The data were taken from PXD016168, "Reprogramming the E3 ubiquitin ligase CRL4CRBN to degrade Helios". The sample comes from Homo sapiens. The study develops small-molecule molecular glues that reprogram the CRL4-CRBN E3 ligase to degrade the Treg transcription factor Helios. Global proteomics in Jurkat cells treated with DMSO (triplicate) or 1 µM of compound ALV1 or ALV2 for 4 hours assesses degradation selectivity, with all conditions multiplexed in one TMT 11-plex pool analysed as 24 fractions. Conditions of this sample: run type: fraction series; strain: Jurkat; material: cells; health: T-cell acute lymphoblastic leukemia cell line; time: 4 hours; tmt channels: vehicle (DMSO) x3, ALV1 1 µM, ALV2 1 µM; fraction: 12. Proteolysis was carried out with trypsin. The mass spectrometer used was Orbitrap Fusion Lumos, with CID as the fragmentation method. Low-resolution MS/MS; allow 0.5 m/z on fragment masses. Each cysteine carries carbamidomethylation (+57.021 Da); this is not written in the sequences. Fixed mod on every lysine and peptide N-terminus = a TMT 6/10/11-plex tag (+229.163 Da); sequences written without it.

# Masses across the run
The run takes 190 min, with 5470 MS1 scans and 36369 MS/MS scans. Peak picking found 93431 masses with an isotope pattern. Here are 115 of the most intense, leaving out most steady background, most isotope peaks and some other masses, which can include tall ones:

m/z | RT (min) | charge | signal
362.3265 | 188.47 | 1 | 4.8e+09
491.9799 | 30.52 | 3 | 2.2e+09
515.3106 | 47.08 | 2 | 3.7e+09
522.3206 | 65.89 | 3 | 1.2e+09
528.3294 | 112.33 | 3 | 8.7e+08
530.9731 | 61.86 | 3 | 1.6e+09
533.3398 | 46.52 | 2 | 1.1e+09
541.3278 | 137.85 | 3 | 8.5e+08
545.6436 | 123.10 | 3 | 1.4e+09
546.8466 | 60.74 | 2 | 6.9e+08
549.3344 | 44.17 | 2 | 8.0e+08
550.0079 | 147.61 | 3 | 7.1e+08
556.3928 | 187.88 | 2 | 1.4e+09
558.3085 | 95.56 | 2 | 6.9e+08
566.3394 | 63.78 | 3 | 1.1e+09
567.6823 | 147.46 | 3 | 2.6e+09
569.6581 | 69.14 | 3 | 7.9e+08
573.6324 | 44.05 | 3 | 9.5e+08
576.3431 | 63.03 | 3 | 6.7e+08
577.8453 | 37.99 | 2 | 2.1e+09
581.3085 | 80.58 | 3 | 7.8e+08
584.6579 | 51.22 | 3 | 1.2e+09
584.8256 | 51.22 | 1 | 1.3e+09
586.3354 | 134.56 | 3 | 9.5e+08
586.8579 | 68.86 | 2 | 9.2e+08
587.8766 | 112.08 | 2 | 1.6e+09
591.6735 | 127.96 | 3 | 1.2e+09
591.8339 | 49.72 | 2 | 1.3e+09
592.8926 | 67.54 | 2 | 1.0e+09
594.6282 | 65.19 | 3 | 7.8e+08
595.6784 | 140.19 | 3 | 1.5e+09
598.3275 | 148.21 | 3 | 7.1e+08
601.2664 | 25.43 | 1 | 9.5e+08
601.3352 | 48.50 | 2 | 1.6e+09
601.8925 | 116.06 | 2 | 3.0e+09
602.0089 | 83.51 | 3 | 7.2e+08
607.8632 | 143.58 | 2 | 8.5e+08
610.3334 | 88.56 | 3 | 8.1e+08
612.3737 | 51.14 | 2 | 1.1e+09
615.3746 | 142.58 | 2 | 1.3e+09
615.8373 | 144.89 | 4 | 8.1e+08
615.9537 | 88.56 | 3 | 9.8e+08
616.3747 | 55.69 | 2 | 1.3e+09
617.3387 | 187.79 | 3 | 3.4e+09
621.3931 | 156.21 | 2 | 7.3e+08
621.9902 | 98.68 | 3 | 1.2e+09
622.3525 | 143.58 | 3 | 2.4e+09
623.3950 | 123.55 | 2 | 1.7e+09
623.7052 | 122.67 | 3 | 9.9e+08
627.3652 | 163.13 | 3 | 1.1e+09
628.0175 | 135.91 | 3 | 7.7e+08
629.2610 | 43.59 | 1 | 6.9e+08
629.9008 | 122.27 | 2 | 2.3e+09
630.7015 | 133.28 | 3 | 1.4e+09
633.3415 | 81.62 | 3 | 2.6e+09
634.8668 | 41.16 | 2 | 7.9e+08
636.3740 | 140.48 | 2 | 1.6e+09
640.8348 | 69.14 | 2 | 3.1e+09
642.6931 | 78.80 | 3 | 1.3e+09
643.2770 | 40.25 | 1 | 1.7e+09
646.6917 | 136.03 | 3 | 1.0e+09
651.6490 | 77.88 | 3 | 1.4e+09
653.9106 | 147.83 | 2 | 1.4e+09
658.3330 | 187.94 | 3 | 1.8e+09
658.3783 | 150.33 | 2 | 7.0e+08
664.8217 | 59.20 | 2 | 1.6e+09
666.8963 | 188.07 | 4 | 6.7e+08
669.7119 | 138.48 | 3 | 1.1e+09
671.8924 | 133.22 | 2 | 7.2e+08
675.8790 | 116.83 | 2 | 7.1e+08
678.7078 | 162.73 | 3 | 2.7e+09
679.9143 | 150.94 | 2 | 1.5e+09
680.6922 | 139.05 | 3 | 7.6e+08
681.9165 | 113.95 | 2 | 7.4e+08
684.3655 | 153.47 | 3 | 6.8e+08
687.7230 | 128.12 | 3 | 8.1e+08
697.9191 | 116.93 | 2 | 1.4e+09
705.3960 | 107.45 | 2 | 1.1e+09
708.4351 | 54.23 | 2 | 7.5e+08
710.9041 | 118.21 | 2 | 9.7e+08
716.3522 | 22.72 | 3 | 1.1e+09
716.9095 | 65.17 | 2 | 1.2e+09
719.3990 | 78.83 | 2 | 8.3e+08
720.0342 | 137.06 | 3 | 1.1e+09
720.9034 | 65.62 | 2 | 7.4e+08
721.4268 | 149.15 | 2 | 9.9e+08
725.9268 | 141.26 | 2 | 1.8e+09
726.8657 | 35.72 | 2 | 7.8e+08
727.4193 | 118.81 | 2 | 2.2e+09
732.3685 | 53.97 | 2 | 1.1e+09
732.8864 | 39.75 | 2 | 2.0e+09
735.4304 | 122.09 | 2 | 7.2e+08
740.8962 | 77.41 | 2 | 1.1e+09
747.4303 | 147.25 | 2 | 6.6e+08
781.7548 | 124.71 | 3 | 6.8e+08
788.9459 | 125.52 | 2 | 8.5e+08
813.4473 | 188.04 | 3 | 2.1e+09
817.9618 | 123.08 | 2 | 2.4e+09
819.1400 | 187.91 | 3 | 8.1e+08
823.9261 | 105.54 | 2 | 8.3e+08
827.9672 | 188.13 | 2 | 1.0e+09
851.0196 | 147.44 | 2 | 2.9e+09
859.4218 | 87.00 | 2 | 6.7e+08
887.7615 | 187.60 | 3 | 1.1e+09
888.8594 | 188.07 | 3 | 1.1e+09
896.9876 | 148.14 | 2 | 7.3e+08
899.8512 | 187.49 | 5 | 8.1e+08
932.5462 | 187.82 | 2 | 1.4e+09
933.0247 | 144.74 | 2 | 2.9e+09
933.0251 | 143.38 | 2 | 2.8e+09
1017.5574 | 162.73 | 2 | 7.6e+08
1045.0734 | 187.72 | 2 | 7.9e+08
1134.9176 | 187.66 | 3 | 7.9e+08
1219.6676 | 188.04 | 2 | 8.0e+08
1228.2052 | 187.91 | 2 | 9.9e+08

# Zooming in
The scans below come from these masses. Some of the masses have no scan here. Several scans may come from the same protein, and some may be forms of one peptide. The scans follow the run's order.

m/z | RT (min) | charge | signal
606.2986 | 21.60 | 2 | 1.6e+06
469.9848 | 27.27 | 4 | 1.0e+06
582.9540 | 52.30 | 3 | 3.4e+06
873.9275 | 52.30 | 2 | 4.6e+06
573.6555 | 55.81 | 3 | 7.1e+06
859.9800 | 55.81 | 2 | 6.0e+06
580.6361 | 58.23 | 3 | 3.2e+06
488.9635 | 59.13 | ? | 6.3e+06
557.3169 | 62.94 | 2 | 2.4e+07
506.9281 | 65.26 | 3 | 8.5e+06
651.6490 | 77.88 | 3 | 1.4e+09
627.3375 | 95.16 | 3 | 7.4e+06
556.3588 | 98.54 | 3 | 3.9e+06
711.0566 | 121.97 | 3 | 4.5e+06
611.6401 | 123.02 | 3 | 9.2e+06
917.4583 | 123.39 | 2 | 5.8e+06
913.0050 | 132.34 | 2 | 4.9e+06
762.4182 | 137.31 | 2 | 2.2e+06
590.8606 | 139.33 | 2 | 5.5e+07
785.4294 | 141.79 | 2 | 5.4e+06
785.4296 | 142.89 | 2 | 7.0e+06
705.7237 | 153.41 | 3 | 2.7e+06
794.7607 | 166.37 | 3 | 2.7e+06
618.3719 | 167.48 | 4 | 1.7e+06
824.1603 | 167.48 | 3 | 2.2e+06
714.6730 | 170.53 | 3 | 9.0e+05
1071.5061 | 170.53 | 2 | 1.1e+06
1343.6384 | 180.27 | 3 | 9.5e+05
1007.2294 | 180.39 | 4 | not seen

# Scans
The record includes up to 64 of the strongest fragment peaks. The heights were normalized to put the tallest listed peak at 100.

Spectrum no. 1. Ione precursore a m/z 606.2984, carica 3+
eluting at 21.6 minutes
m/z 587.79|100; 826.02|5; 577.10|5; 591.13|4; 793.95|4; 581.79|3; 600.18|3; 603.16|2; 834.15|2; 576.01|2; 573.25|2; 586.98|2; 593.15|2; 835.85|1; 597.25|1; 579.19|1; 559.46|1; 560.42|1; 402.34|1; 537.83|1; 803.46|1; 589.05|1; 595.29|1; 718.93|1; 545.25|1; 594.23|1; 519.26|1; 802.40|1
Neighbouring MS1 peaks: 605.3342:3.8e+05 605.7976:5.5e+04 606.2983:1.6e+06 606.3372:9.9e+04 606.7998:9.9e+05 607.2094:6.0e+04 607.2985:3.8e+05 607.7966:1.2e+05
Annotation: nothing assigned
Candidate sequences: no peptide assigned

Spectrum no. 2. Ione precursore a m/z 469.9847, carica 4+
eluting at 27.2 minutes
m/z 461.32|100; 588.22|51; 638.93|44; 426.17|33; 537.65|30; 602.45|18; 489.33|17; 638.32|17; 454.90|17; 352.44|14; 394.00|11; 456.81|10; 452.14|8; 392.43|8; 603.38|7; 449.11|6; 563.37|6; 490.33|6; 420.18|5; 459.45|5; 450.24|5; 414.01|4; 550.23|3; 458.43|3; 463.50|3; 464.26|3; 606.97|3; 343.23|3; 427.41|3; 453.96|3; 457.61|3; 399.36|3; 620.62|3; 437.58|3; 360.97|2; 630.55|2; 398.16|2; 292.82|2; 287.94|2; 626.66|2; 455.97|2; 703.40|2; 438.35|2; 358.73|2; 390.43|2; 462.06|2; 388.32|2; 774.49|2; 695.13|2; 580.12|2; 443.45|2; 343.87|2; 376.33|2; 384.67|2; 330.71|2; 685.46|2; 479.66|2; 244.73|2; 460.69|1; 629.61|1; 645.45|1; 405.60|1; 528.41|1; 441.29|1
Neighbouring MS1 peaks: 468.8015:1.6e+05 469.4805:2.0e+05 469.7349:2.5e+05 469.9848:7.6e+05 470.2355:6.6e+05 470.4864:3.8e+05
Annotation: a3 461.32, y9²⁺ 588.22, y10³⁺ 426.17, y8²⁺ 537.65, b4 602.45, b3 489.33, y10²⁺ 638.32, y7-H2O²⁺ 454.90, b5²⁺ 352.44, y3 452.14, b4+i 603.38, b3+i 490.33, b5 703.40
Candidate sequences: {"TGTITTFEHAHNM[+31.9898]R": "85%"}

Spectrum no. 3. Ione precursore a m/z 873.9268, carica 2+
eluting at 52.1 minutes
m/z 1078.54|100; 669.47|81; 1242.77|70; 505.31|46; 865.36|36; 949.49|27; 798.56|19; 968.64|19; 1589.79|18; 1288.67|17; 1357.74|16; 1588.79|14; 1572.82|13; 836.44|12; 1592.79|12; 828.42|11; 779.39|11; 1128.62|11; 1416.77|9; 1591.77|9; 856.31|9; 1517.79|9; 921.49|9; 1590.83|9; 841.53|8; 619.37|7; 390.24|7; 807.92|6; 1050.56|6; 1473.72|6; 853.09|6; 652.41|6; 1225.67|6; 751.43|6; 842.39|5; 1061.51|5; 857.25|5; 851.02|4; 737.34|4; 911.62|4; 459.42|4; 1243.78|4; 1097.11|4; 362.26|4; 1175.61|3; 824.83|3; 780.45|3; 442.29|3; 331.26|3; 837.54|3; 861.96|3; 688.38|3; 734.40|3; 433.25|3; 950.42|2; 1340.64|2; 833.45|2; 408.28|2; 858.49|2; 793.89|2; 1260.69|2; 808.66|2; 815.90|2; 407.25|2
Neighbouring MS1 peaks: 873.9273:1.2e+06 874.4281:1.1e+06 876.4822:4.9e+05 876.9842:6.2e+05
Annotation: b7 1078.54, y6 669.47, y11 1242.77, b2 505.31, prec-H2O²⁺ 865.36, b6 949.49, y7 798.56, y9 968.64, b9 1288.67, y12 1357.74, b12 1572.82, b5 836.44, b4 779.39, y10 1128.62, b10 1416.77, a6 921.49, b3 619.37, b1 390.24, a7 1050.56, b11 1473.72, y6-NH3 652.41, y11-NH3 1225.67, a4 751.43, b7-NH3 1061.51, y8 911.62, y4 459.42, y11+i 1243.78, a1 362.26, b8 1175.61, y4-NH3 442.29, y3 331.26, b5+i 837.54, b6+i 950.42, y12-NH3 1340.64, a9 1260.69
Candidate sequences: {"CDNCGIEPIQGVR": "99%"}

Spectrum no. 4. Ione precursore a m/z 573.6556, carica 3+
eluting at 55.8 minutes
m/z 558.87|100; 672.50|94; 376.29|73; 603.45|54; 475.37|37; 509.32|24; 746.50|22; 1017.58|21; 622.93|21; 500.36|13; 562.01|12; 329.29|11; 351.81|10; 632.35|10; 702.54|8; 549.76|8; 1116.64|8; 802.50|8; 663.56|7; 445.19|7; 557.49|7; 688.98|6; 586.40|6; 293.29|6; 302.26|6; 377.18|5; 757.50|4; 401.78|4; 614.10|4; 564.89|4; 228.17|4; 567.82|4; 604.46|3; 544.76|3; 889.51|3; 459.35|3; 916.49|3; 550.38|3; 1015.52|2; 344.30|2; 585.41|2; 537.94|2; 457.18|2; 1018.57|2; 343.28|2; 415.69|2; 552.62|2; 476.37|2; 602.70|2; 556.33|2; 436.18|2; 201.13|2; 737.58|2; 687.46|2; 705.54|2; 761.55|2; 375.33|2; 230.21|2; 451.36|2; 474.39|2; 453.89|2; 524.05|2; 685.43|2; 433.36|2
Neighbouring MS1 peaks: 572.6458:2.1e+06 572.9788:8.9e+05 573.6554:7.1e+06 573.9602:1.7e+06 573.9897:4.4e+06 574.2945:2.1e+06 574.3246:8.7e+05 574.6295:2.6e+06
Annotation: b8²⁺ 558.87, b10²⁺ 672.50, y1 376.29, y3 603.45, y2 475.37, b7²⁺ 509.32, b7 1017.58, b9²⁺ 622.93, b7-H2O²⁺ 500.36, b1 329.29, y4²⁺ 351.81, y4 702.54, b8-H2O²⁺ 549.76, b8 1116.64, b5 802.50, y3²⁺ 302.26, y1+i 377.18, b5²⁺ 401.78, y3+i 604.46, b6 889.51, y6²⁺ 459.35, y3-H2O 585.41, b7+i 1018.57, y2+i 476.37, b4 687.46
Candidate sequences: {"VPCTDSQVQVK": "99%"}

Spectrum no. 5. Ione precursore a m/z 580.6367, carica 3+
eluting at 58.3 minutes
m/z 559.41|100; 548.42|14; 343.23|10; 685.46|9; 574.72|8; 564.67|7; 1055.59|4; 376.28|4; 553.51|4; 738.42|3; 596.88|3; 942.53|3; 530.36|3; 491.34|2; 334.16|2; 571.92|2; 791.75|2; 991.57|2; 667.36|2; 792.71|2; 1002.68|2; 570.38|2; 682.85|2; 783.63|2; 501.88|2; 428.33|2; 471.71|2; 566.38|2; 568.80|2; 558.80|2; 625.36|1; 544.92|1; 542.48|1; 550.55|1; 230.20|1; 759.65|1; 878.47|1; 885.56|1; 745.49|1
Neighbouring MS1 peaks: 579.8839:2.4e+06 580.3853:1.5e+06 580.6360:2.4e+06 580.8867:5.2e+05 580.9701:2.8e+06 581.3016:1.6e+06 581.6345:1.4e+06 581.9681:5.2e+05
Annotation: b3 559.41, b1 343.23, a5 685.46, prec-H2O³⁺ 574.72, b9-H2O 1055.59, y8 738.42, y7²⁺ 334.16, y7 667.36, b8 1002.68
Candidate sequences: {"LSEGPAAM[+15.9949]AGPGSPPR": "90%"}

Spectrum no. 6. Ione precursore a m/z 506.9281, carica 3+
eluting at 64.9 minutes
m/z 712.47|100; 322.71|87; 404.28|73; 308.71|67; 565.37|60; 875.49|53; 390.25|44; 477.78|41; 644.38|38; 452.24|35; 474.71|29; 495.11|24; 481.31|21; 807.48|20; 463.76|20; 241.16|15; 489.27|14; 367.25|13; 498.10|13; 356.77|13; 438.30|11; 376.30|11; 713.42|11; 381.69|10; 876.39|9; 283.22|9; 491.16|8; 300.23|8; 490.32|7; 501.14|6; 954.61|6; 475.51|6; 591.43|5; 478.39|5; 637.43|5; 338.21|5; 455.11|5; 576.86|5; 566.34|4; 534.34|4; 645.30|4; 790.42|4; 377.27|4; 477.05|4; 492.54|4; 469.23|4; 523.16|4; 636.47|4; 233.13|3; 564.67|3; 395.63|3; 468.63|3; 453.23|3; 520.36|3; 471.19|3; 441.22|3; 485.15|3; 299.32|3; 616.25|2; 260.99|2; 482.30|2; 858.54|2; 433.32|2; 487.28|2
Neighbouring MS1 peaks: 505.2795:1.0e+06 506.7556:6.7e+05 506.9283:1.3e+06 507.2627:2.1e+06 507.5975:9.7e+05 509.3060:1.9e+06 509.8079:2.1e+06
Annotation: y5 712.47, b3²⁺ 322.71, b4²⁺ 404.28, y4 565.37, y6 875.49, b5²⁺ 477.78, b3 644.38, y3 452.24, b2 481.31, b4 807.48, b2²⁺ 241.16, b1 367.25, y5²⁺ 356.77, y6²⁺ 438.30, y5+i 713.42, y6+i 876.39, y4²⁺ 283.22, b5 954.61, b7²⁺ 591.43, y2 338.21, y8²⁺ 576.86, y4+i 566.34, b6²⁺ 534.34, b3+i 645.30, b4-NH3 790.42, b2+i 482.30
Candidate sequences: {"HNYYFINYR": "99%"}

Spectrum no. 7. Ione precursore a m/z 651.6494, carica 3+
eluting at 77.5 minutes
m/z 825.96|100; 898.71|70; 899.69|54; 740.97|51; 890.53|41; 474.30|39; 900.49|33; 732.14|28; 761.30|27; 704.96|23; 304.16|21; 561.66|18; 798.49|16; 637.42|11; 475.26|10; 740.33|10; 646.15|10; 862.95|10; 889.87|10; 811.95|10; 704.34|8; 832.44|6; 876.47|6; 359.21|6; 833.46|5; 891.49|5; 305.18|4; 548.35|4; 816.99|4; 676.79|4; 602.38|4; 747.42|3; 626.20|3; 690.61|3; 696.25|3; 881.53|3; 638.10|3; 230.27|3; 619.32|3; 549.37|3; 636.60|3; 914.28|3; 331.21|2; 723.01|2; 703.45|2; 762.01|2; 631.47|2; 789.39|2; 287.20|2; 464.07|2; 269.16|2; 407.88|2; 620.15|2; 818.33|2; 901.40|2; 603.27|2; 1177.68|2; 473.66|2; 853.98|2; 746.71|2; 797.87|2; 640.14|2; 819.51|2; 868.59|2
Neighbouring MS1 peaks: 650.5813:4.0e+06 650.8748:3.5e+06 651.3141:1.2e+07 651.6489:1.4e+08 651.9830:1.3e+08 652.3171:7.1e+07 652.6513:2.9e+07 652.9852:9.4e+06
Annotation: nothing assigned
Candidate sequences: no reliable match

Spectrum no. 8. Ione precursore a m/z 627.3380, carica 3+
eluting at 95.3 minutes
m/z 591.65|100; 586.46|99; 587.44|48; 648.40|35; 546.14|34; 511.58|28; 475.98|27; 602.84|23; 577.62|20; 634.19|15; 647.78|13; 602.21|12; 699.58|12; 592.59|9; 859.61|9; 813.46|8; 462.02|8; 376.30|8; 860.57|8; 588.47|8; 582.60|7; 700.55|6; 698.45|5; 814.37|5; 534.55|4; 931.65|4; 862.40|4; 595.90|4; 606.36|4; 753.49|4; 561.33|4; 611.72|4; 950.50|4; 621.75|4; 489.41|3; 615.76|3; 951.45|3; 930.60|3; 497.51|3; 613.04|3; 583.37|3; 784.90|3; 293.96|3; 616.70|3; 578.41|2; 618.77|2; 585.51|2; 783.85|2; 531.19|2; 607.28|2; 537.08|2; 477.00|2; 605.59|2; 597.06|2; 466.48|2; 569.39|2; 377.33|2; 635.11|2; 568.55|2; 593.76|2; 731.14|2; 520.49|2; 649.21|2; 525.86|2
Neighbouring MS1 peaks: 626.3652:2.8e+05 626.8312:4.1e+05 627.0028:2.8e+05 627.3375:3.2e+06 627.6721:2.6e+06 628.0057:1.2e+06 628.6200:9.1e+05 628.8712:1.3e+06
Annotation: b8²⁺ or y8²⁺ 591.65, y3 586.46, y3+i 587.44, b7²⁺ 511.58, b6²⁺ 475.98, b9²⁺ 647.78, y4 699.58, y5 859.61, b5 813.46, y1 376.30, y4+i 700.55, b4 698.45, b5+i 814.37, y7²⁺ 534.55, b6 950.50, y2 489.41, y6 930.60, b3 569.39, y1+i 377.33
Candidate sequences: {"D[-18.0106]LEEDHACIPIK": "50%", "DLE[-18.0106]EDHACIPIK": "20%", "DLEED[-18.0106]HACIPIK": "15%", "DLEE[-18.0106]DHACIPIK": "5%"}
The site of the modification is ambiguous.

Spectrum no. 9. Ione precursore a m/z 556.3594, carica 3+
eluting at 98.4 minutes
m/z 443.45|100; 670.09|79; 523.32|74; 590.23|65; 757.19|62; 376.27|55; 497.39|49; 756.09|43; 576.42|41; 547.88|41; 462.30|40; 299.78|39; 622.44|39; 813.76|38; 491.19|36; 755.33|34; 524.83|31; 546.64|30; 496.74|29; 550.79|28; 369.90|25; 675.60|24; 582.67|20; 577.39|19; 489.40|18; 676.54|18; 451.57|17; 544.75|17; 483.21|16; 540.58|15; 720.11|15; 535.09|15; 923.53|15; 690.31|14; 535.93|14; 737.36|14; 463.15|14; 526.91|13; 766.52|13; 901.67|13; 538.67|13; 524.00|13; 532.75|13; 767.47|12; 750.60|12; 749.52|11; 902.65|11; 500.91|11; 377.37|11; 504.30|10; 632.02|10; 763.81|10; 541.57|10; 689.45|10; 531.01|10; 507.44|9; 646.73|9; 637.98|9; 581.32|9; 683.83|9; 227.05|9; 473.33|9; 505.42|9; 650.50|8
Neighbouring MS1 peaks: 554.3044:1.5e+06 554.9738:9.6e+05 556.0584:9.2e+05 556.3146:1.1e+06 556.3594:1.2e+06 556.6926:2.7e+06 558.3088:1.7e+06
Annotation: b9²⁺ 590.23, y1 376.27, y3 576.42, b8²⁺ 546.64, b7²⁺ 496.74, y4 675.60, y3+i 577.39, y2 489.40, y6²⁺ 451.57, b5 766.52, y6 901.67, y7²⁺ 500.91, y1+i 377.37, b10²⁺ 646.73
Candidate sequences: {"ARPLVPEVSIK": "99%"}

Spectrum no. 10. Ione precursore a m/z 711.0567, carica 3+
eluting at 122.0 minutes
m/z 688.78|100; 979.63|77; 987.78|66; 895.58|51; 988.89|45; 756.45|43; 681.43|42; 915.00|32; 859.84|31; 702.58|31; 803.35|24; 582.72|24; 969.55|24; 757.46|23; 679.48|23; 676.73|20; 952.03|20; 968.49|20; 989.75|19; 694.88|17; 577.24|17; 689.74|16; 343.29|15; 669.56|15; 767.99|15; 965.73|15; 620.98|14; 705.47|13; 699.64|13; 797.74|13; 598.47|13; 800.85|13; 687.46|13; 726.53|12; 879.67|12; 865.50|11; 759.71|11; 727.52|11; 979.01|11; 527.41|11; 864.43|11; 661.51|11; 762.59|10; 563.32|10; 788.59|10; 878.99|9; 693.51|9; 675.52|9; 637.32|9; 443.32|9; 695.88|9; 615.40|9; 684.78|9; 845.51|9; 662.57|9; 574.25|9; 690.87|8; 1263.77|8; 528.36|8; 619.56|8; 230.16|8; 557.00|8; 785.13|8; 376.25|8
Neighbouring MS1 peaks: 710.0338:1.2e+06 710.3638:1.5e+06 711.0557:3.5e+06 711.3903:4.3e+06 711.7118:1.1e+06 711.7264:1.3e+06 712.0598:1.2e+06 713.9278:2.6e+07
Annotation: b12²⁺ 688.78, y6 756.45, b16²⁺ 915.00, y16²⁺ 859.84, y15²⁺ 803.35, b10²⁺ 582.72, y6+i 757.46, b12-H2O²⁺ 679.48, y8 968.49, b1 343.29, b5 669.56, prec-H2O³⁺ 705.47, b14²⁺ 797.74, b4 598.47, b6 726.53, b17²⁺ 979.01, b3 527.41, b14-H2O²⁺ 788.59, b15²⁺ 878.99, y10²⁺ 619.56
Candidate sequences: {"LALAAGPALRPDMSYAER": "99%"}

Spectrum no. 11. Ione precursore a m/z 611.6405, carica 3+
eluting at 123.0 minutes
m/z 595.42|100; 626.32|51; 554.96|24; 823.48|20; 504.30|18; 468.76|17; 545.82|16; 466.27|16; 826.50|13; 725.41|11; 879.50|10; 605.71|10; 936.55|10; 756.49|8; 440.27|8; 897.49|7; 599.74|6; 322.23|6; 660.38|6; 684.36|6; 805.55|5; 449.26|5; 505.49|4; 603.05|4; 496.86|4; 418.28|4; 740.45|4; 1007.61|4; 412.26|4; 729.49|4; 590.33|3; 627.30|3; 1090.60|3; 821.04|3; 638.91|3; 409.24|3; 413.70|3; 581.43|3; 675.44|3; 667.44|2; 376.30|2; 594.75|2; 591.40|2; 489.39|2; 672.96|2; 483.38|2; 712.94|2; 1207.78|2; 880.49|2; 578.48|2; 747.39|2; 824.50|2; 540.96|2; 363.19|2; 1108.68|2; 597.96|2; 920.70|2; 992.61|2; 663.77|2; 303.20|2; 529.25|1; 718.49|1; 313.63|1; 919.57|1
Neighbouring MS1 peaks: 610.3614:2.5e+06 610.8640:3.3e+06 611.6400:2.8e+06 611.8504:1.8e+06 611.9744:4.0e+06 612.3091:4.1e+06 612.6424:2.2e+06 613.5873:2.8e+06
Annotation: b9-H2O²⁺ 595.42, y5 626.32, b8²⁺ 554.96, b5 823.48, b7²⁺ 504.30, b6²⁺ 468.76, b8-H2O²⁺ 545.82, y4 466.27, y7 826.50, y6 725.41, y8-H2O 879.50, prec-H2O³⁺ 605.71, b6 936.55, b12²⁺ 756.49, y8-H2O²⁺ 440.27, y8 897.49, y2 322.23, b4 660.38, b10²⁺ 684.36, y9-H2O²⁺ 496.86, b7 1007.61, y5+i 627.30, b8-H2O 1090.60, b13-H2O²⁺ 821.04, y3 409.24, y7²⁺ 413.70, b10-H2O²⁺ 675.44, y8-H2O+i 880.49, b5+i 824.50
Candidate sequences: {"VDSEYIATVCGSFR": "99%"}

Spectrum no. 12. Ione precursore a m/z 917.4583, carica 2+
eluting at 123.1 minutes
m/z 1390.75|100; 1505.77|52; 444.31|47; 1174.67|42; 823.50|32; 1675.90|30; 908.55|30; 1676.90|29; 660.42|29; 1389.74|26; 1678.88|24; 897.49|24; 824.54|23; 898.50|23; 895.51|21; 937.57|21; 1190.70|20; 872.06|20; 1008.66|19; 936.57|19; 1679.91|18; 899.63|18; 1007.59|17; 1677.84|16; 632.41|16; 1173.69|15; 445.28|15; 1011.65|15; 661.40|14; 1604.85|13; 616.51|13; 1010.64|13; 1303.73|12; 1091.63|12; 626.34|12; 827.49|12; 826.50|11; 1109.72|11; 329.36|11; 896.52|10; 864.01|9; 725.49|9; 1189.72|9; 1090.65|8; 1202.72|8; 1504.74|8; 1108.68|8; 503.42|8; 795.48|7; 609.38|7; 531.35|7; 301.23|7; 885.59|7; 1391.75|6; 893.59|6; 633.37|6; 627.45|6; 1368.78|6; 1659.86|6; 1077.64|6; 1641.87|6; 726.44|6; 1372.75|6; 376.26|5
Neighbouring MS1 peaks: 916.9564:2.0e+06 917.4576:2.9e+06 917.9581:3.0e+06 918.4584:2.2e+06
Annotation: b2 444.31, b5 823.50, b4 660.42, y12 1389.74, y8 897.49, b6 936.57, b7 1007.59, a4 632.41, y10 1173.69, b2+i 445.28, b4+i 661.40, y9 1010.64, y5 626.34, y7 826.50, b1 329.36, y6 725.49, b9-H2O 1189.72, b8-H2O 1090.65, y13 1504.74, b8 1108.68, a3 503.42, a5 795.48, y5-NH3 609.38, b3 531.35, a1 301.23, y5+i 627.45, b13-NH3 1641.87, y12-NH3 1372.75
Candidate sequences: {"VDSEYIATVCGSFR via the M+1 peak": "99%"}

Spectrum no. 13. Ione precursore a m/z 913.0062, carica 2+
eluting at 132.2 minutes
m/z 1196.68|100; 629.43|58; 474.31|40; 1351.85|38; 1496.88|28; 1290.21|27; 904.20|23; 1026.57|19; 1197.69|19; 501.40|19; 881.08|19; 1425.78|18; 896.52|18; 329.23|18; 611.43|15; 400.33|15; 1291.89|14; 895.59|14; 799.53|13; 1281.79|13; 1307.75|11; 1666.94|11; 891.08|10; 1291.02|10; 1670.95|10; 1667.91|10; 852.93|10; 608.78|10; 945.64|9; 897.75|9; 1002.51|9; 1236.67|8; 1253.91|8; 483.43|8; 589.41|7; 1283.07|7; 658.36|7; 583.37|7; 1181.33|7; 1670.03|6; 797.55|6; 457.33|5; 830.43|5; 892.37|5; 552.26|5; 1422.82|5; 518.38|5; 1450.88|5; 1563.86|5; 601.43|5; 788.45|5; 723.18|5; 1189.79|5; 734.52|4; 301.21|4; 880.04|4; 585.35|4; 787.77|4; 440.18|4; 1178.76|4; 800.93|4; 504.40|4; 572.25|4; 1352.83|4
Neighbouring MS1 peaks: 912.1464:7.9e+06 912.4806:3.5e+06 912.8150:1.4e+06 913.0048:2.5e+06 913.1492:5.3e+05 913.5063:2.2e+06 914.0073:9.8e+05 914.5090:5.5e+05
Annotation: y11 1196.68, b4 629.43, y4 474.31, b11 1351.85, y14 1496.88, prec-H2O²⁺ 904.20, b8 1026.57, y11+i 1197.69, b3 501.40, y13 1425.78, y8-NH3 896.52, b1 329.23, b4-H2O 611.43, b2 400.33, y8-H2O or b7-NH3 895.59, y7 799.53, y12-NH3 1307.75, b10 1236.67, b3-H2O 483.43, y5 589.41, b6 797.55, a12 1422.82, b12 1450.88, b13 1563.86, a4 601.43, a1 301.21, y11-H2O 1178.76, b11+i 1352.83
Candidate sequences: {"VATQPADNPLDVLSR": "99%"}

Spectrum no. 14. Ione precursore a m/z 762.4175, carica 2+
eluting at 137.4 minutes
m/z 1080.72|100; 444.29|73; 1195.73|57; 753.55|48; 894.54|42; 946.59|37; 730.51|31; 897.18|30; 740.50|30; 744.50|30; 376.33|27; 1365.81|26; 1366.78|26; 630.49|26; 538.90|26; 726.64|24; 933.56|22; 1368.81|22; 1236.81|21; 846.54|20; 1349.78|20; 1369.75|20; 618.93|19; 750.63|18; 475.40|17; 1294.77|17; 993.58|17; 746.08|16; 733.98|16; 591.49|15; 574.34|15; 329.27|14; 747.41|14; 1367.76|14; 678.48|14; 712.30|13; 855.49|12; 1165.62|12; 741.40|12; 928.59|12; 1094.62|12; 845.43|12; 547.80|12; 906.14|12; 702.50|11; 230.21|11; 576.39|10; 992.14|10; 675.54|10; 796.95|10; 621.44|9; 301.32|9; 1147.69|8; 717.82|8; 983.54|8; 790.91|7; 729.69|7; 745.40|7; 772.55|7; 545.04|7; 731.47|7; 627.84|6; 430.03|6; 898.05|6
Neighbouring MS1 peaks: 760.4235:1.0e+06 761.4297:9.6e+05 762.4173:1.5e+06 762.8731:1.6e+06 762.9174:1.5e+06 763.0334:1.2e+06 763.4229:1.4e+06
Annotation: y10 1080.72, b2 444.29, y11 1195.73, prec-H2O²⁺ 753.55, b6 894.54, y6 630.49, y9 933.56, b10 1236.81, y8 846.54, b11 1349.78, b7 993.58, b3 591.49, b1 329.27, b5-H2O 747.41, b4 678.48, b9 1165.62, b8 1094.62, a1 301.32, b9-H2O 1147.69
Candidate sequences: {"VDFSSEVTAALR": "99%"}

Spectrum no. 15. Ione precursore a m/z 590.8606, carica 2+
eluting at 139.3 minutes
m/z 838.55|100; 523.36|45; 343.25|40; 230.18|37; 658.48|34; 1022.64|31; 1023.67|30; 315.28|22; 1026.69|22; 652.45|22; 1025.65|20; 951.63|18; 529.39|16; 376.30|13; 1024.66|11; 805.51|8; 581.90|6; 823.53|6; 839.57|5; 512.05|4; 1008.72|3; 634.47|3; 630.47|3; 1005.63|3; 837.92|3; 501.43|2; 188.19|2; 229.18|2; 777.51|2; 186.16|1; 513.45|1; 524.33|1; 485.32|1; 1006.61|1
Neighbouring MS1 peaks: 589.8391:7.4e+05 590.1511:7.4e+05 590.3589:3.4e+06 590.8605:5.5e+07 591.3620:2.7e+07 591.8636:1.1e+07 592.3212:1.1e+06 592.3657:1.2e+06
Annotation: nothing assigned
Candidate sequences: none found

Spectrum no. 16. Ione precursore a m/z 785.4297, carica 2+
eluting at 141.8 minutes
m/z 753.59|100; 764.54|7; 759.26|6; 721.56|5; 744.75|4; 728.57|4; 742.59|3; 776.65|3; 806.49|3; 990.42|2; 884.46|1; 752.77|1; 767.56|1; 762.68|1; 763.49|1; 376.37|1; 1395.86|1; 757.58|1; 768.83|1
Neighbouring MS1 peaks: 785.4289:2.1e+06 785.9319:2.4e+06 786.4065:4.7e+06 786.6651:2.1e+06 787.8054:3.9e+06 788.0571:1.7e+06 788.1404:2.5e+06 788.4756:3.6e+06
Annotation: y6 764.54, prec-H2O²⁺ 776.65, b5 806.49, b10 1395.86
Candidate sequences: {"TVNM[+15.9949]DYLSLLR": "60%"}

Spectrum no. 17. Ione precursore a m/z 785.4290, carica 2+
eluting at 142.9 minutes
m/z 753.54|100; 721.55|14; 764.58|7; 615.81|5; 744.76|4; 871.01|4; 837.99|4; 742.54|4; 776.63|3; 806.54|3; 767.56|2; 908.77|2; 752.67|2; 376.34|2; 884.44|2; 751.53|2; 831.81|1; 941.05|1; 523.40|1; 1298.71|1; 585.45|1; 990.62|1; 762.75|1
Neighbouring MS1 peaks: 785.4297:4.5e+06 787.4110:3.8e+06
Annotation: y6 764.58, prec-H2O²⁺ 776.63, b5 806.54
Candidate sequences: {"TVNM[+15.9949]DYLSLLR": "60%"}

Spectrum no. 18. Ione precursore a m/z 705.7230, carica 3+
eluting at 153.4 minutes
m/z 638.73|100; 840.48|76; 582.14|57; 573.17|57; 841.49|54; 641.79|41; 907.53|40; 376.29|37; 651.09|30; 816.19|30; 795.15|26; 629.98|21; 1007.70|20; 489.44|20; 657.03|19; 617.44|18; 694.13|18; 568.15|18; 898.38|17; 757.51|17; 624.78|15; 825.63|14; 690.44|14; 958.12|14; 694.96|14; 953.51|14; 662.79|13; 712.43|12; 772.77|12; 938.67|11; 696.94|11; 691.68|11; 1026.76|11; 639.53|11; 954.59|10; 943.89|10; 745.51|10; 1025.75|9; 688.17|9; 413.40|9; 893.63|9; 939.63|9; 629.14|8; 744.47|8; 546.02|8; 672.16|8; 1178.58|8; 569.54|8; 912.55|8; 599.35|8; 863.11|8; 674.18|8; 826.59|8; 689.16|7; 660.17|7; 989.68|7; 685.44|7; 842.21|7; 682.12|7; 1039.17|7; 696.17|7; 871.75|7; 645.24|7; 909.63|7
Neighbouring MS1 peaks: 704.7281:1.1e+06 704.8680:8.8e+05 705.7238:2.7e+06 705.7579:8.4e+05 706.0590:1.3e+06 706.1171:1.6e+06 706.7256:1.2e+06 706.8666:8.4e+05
Annotation: b10²⁺ 638.73, y8 840.48, b9²⁺ 582.14, b17³⁺ 651.09, b8-H2O 1007.70, b6 825.63, y9 953.51, b5 712.43, b13²⁺ 772.77, b7 938.67, y9+i 954.59, b8 1025.75, b7+i 939.63, y6 629.14, y10²⁺ 546.02, b4 599.35, b6+i 826.59, b15²⁺ 871.75
Candidate sequences: {"TPNGLILSHLPNGPTAHF": "99%"}

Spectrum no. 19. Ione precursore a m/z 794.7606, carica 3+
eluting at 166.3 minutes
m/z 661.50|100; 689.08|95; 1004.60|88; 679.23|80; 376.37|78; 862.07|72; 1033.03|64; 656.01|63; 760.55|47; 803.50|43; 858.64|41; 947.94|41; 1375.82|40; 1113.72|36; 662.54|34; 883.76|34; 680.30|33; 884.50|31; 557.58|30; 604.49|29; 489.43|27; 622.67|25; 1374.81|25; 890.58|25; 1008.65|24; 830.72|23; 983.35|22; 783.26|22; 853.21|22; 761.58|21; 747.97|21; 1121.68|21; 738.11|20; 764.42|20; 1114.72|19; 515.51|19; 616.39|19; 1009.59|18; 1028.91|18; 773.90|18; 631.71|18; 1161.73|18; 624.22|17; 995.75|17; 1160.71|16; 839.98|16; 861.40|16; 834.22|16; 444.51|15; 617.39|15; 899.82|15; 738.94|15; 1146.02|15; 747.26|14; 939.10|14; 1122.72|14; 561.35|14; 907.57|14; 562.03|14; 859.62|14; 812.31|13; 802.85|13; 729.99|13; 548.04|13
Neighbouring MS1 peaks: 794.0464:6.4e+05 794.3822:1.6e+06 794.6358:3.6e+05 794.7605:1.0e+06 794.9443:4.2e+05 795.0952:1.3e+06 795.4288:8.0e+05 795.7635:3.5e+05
Annotation: y4 661.50, b11-H2O²⁺ 679.23, y1 376.37, y5 760.55, b6 858.64, b16²⁺ or y16²⁺ 947.94, y4+i 662.54, y3 604.49, y2 489.43, b11 1374.81, y7 1008.65, y5+i 761.58, y8 1121.68, y7+i 1009.59, b10²⁺ 631.71, b9 1160.71, b14²⁺ 861.40, y8+i 1122.72, y6 907.57, b6+i 859.62, b13²⁺ or y13²⁺ 812.31
Candidate sequences: {"EELGTVNGMTITM[+15.9949]VGDLK": "99%"}

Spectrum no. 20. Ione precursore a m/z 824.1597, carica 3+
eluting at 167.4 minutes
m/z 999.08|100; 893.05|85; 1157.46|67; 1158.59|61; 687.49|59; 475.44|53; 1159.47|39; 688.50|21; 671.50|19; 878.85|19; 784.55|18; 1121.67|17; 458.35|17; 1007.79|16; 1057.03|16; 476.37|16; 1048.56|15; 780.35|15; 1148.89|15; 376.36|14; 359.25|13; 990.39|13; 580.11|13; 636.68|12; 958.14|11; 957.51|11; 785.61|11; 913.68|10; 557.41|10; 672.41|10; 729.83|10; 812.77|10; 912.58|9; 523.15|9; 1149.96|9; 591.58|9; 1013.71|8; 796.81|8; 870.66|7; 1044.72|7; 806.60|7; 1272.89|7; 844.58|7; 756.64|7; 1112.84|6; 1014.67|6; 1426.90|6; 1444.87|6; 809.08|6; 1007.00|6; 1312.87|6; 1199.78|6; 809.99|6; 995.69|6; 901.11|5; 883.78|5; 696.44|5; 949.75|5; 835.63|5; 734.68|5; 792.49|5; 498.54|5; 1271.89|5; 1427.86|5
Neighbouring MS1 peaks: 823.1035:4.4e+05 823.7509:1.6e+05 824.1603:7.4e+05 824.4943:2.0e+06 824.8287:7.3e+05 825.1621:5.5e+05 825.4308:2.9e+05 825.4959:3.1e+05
Annotation: y4 687.49, y2 475.44, y4+i 688.50, b4 671.50, b5 784.55, b2 458.35, y14²⁺ 1057.03, y2+i 476.37, y9²⁺ 780.35, y1 376.36, b1 359.25, y6²⁺ 580.11, y7²⁺ 636.68, y12²⁺ 957.51, b5+i 785.61, b3 557.41, b4+i 672.41, y8²⁺ 729.83, b6 912.58, y5²⁺ 523.15, b8-H2O²⁺ 591.58, b7 1013.71, y5 1044.72, a5 756.64, b7+i 1014.67, b10 1426.90, b9 1312.87, b8 1199.78, b7-H2O 995.69, b11-H2O²⁺ 883.78, b7-H2O²⁺ 498.54, y7 1271.89, b10+i 1427.86
Candidate sequences: {"EVVNIQTWINKPDVK": "99%"}

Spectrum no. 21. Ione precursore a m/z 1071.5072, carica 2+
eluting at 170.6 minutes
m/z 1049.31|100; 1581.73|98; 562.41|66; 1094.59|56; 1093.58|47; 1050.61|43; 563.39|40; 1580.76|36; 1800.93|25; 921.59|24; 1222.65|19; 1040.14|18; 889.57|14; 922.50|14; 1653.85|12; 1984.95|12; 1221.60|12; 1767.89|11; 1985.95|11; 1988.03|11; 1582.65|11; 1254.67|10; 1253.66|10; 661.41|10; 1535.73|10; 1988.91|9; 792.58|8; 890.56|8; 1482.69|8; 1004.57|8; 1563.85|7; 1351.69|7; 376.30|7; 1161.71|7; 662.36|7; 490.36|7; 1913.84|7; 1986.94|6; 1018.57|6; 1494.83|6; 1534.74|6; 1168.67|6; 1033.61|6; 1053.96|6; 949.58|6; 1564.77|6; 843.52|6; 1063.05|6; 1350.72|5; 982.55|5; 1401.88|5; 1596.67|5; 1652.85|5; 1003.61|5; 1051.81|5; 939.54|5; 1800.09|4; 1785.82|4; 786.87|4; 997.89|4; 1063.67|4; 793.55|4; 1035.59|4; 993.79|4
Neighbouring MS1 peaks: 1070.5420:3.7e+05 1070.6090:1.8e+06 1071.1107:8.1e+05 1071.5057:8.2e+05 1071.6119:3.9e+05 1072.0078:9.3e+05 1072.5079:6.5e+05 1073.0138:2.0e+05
Annotation: y6 1049.31, y2 562.41, b8 1093.58, b12 1580.76, b6 921.59, y5 889.57, b6+i 922.50, y8 1221.60, b9 1253.66, b4 661.41, b5 or y4 792.58, y5+i 890.56, b12-NH3 1563.85, y1 376.30, b2 490.36, b12-NH3+i 1564.77, y12 1652.85
Candidate sequences: {"LFGNMEGDCPS[+27.9949]DWK": "85%"}

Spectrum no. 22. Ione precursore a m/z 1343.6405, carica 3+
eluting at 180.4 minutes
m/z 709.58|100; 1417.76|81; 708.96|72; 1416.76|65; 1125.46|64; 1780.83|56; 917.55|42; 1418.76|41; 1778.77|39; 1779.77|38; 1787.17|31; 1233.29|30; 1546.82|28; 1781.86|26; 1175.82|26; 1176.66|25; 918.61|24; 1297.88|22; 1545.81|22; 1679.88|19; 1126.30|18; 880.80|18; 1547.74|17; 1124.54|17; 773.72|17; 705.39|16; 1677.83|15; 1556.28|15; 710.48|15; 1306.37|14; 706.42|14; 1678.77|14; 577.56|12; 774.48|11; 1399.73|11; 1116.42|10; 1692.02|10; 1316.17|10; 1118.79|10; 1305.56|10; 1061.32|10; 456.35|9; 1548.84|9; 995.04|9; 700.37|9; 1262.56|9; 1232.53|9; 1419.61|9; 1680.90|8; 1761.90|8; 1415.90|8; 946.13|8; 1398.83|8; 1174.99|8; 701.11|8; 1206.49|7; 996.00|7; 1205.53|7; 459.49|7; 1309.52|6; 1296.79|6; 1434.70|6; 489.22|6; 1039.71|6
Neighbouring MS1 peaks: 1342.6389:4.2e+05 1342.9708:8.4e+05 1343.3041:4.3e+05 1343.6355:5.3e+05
Annotation: y15²⁺ 708.96, y15 1416.76, b17-H2O²⁺ 1125.46, y8 917.55, b13 1778.77, b13+i 1779.77, y8+i 918.61, y16 1545.81, y18²⁺ 880.80, y22²⁺ 1124.54, y16²⁺ 773.72, y6 705.39, b12 1677.83, b12+i 1678.77, y4 577.56, y15-NH3 1399.73, y11 1118.79, b20²⁺ 1305.56, b2 456.35, y13 1262.56, y15-H2O 1398.83, y23²⁺ 1174.99, y12 1205.53, y8²⁺ 459.49, b20-H2O²⁺ 1296.79, b7 1039.71
Candidate sequences: {"LIPLDEECSM[+15.9949]DETPYVETLEPGGSGGSPDGAGGSK via the M+3 peak": "99%"}

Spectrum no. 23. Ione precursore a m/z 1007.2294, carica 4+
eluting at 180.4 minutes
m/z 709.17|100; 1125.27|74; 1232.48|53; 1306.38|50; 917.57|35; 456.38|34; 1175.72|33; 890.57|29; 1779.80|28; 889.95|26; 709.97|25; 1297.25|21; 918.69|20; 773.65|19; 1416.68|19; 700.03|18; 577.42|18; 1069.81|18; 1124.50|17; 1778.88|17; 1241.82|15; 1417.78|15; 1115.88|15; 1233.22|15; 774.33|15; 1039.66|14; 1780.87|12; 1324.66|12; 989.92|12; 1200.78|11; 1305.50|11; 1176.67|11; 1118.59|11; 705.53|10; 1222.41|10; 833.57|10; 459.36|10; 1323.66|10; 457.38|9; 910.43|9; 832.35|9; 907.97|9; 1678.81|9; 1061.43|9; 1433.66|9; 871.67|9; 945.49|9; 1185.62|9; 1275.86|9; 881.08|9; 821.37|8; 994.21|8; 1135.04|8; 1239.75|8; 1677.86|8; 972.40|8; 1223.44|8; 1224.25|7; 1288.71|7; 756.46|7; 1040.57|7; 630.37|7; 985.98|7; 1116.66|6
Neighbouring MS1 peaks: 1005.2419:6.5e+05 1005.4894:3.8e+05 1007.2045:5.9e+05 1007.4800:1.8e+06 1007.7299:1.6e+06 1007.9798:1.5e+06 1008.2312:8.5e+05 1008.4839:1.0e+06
Annotation: y15²⁺ 709.17, b19-H2O²⁺ 1232.48, y8 917.57, b2 456.38, b13²⁺ 889.95, y25²⁺ 1297.25, y8+i 918.69, y16²⁺ 773.65, y15 1416.68, y4 577.42, y22²⁺ 1124.50, b13 1778.88, y15+i 1417.78, b7 1039.66, y11 1118.59, y6 705.53, y8²⁺ 459.36, b2+i 457.38, b12+i 1678.81, b10 1433.66, y18-H2O²⁺ 871.67, y24²⁺ 1239.75, b12 1677.86, b7+i 1040.57, y5-H2O 630.37
Candidate sequences: {"LIPLDEECSM[+15.9949]DETPYVETLEPGGSGGSPDGAGGSK": "90%"}

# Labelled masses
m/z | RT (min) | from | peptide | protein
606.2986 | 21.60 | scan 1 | unknown | -
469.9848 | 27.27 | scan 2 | TGTITTFEHAHNM[+31.9898]R | EEF2
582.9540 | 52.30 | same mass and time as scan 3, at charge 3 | CDNCGIEPIQGVR | ZZZ3
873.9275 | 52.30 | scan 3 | CDNCGIEPIQGVR | ZZZ3
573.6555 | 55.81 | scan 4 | VPCTDSQVQVK | ZZZ3
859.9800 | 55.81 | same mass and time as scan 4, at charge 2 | VPCTDSQVQVK | ZZZ3
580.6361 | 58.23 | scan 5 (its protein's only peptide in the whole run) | LSEGPAAM[+15.9949]AGPGSPPR | RUSC2 (rests on one peptide)
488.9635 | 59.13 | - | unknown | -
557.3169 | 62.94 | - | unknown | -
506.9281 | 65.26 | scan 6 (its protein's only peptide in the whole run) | HNYYFINYR | GTF2E1 (rests on one peptide)
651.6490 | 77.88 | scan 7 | unknown | -
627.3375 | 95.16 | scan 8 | D[-18.0106]LEEDHACIPIK (site uncertain) | EEF2
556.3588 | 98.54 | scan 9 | ARPLVPEVSIK | CAD
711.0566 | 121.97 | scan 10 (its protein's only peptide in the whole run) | LALAAGPALRPDMSYAER | ATN1 (rests on one peptide)
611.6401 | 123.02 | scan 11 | VDSEYIATVCGSFR | POLB
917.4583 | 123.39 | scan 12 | VDSEYIATVCGSFR via the M+1 peak | POLB
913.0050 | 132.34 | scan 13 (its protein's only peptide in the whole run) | VATQPADNPLDVLSR | SPPL3 (rests on one peptide)
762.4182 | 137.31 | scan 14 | VDFSSEVTAALR | EEF2
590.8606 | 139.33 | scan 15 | unknown | -
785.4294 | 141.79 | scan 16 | TVNM[+15.9949]DYLSLLR (uncertain) | RFC1, if the peptide is right
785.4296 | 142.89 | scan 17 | TVNM[+15.9949]DYLSLLR (uncertain) | RFC1, if the peptide is right
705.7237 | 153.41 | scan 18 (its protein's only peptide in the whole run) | TPNGLILSHLPNGPTAHF | RPF1 (rests on one peptide)
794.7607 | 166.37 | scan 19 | EELGTVNGMTITM[+15.9949]VGDLK | CAD
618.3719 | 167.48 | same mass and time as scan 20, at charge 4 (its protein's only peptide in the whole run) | EVVNIQTWINKPDVK | TBC1D23 (rests on one peptide)
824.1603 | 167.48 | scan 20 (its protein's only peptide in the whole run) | EVVNIQTWINKPDVK | TBC1D23 (rests on one peptide)
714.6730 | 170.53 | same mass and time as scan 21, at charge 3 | LFGNMEGDCPS[+27.9949]DWK | TFRC
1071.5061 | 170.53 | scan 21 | LFGNMEGDCPS[+27.9949]DWK | TFRC
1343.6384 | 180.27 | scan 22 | LIPLDEECSM[+15.9949]DETPYVETLEPGGSGGSPDGAGGSK via the M+3 peak | PPP1R10
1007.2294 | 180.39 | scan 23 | LIPLDEECSM[+15.9949]DETPYVETLEPGGSGGSPDGAGGSK | PPP1R10

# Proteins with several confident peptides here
- Scans 2, 8 and 14: 3 peptides of Elongation factor 2 (EEF2, P13639). These scans cover residues 109-120, 482-495 and 560-571 of its 858 residues.
- Scans 3 and 4: 2 peptides of ZZ-type zinc finger-containing protein 3 (ZZZ3, Q8IYH5). These scans cover residues 266-276 and 823-835 of its 903 residues.
- Scans 9 and 19: 2 peptides of Multifunctional protein CAD (CAD, P27708). These scans cover residues 155-165 and 2065-2082 of its 2225 residues.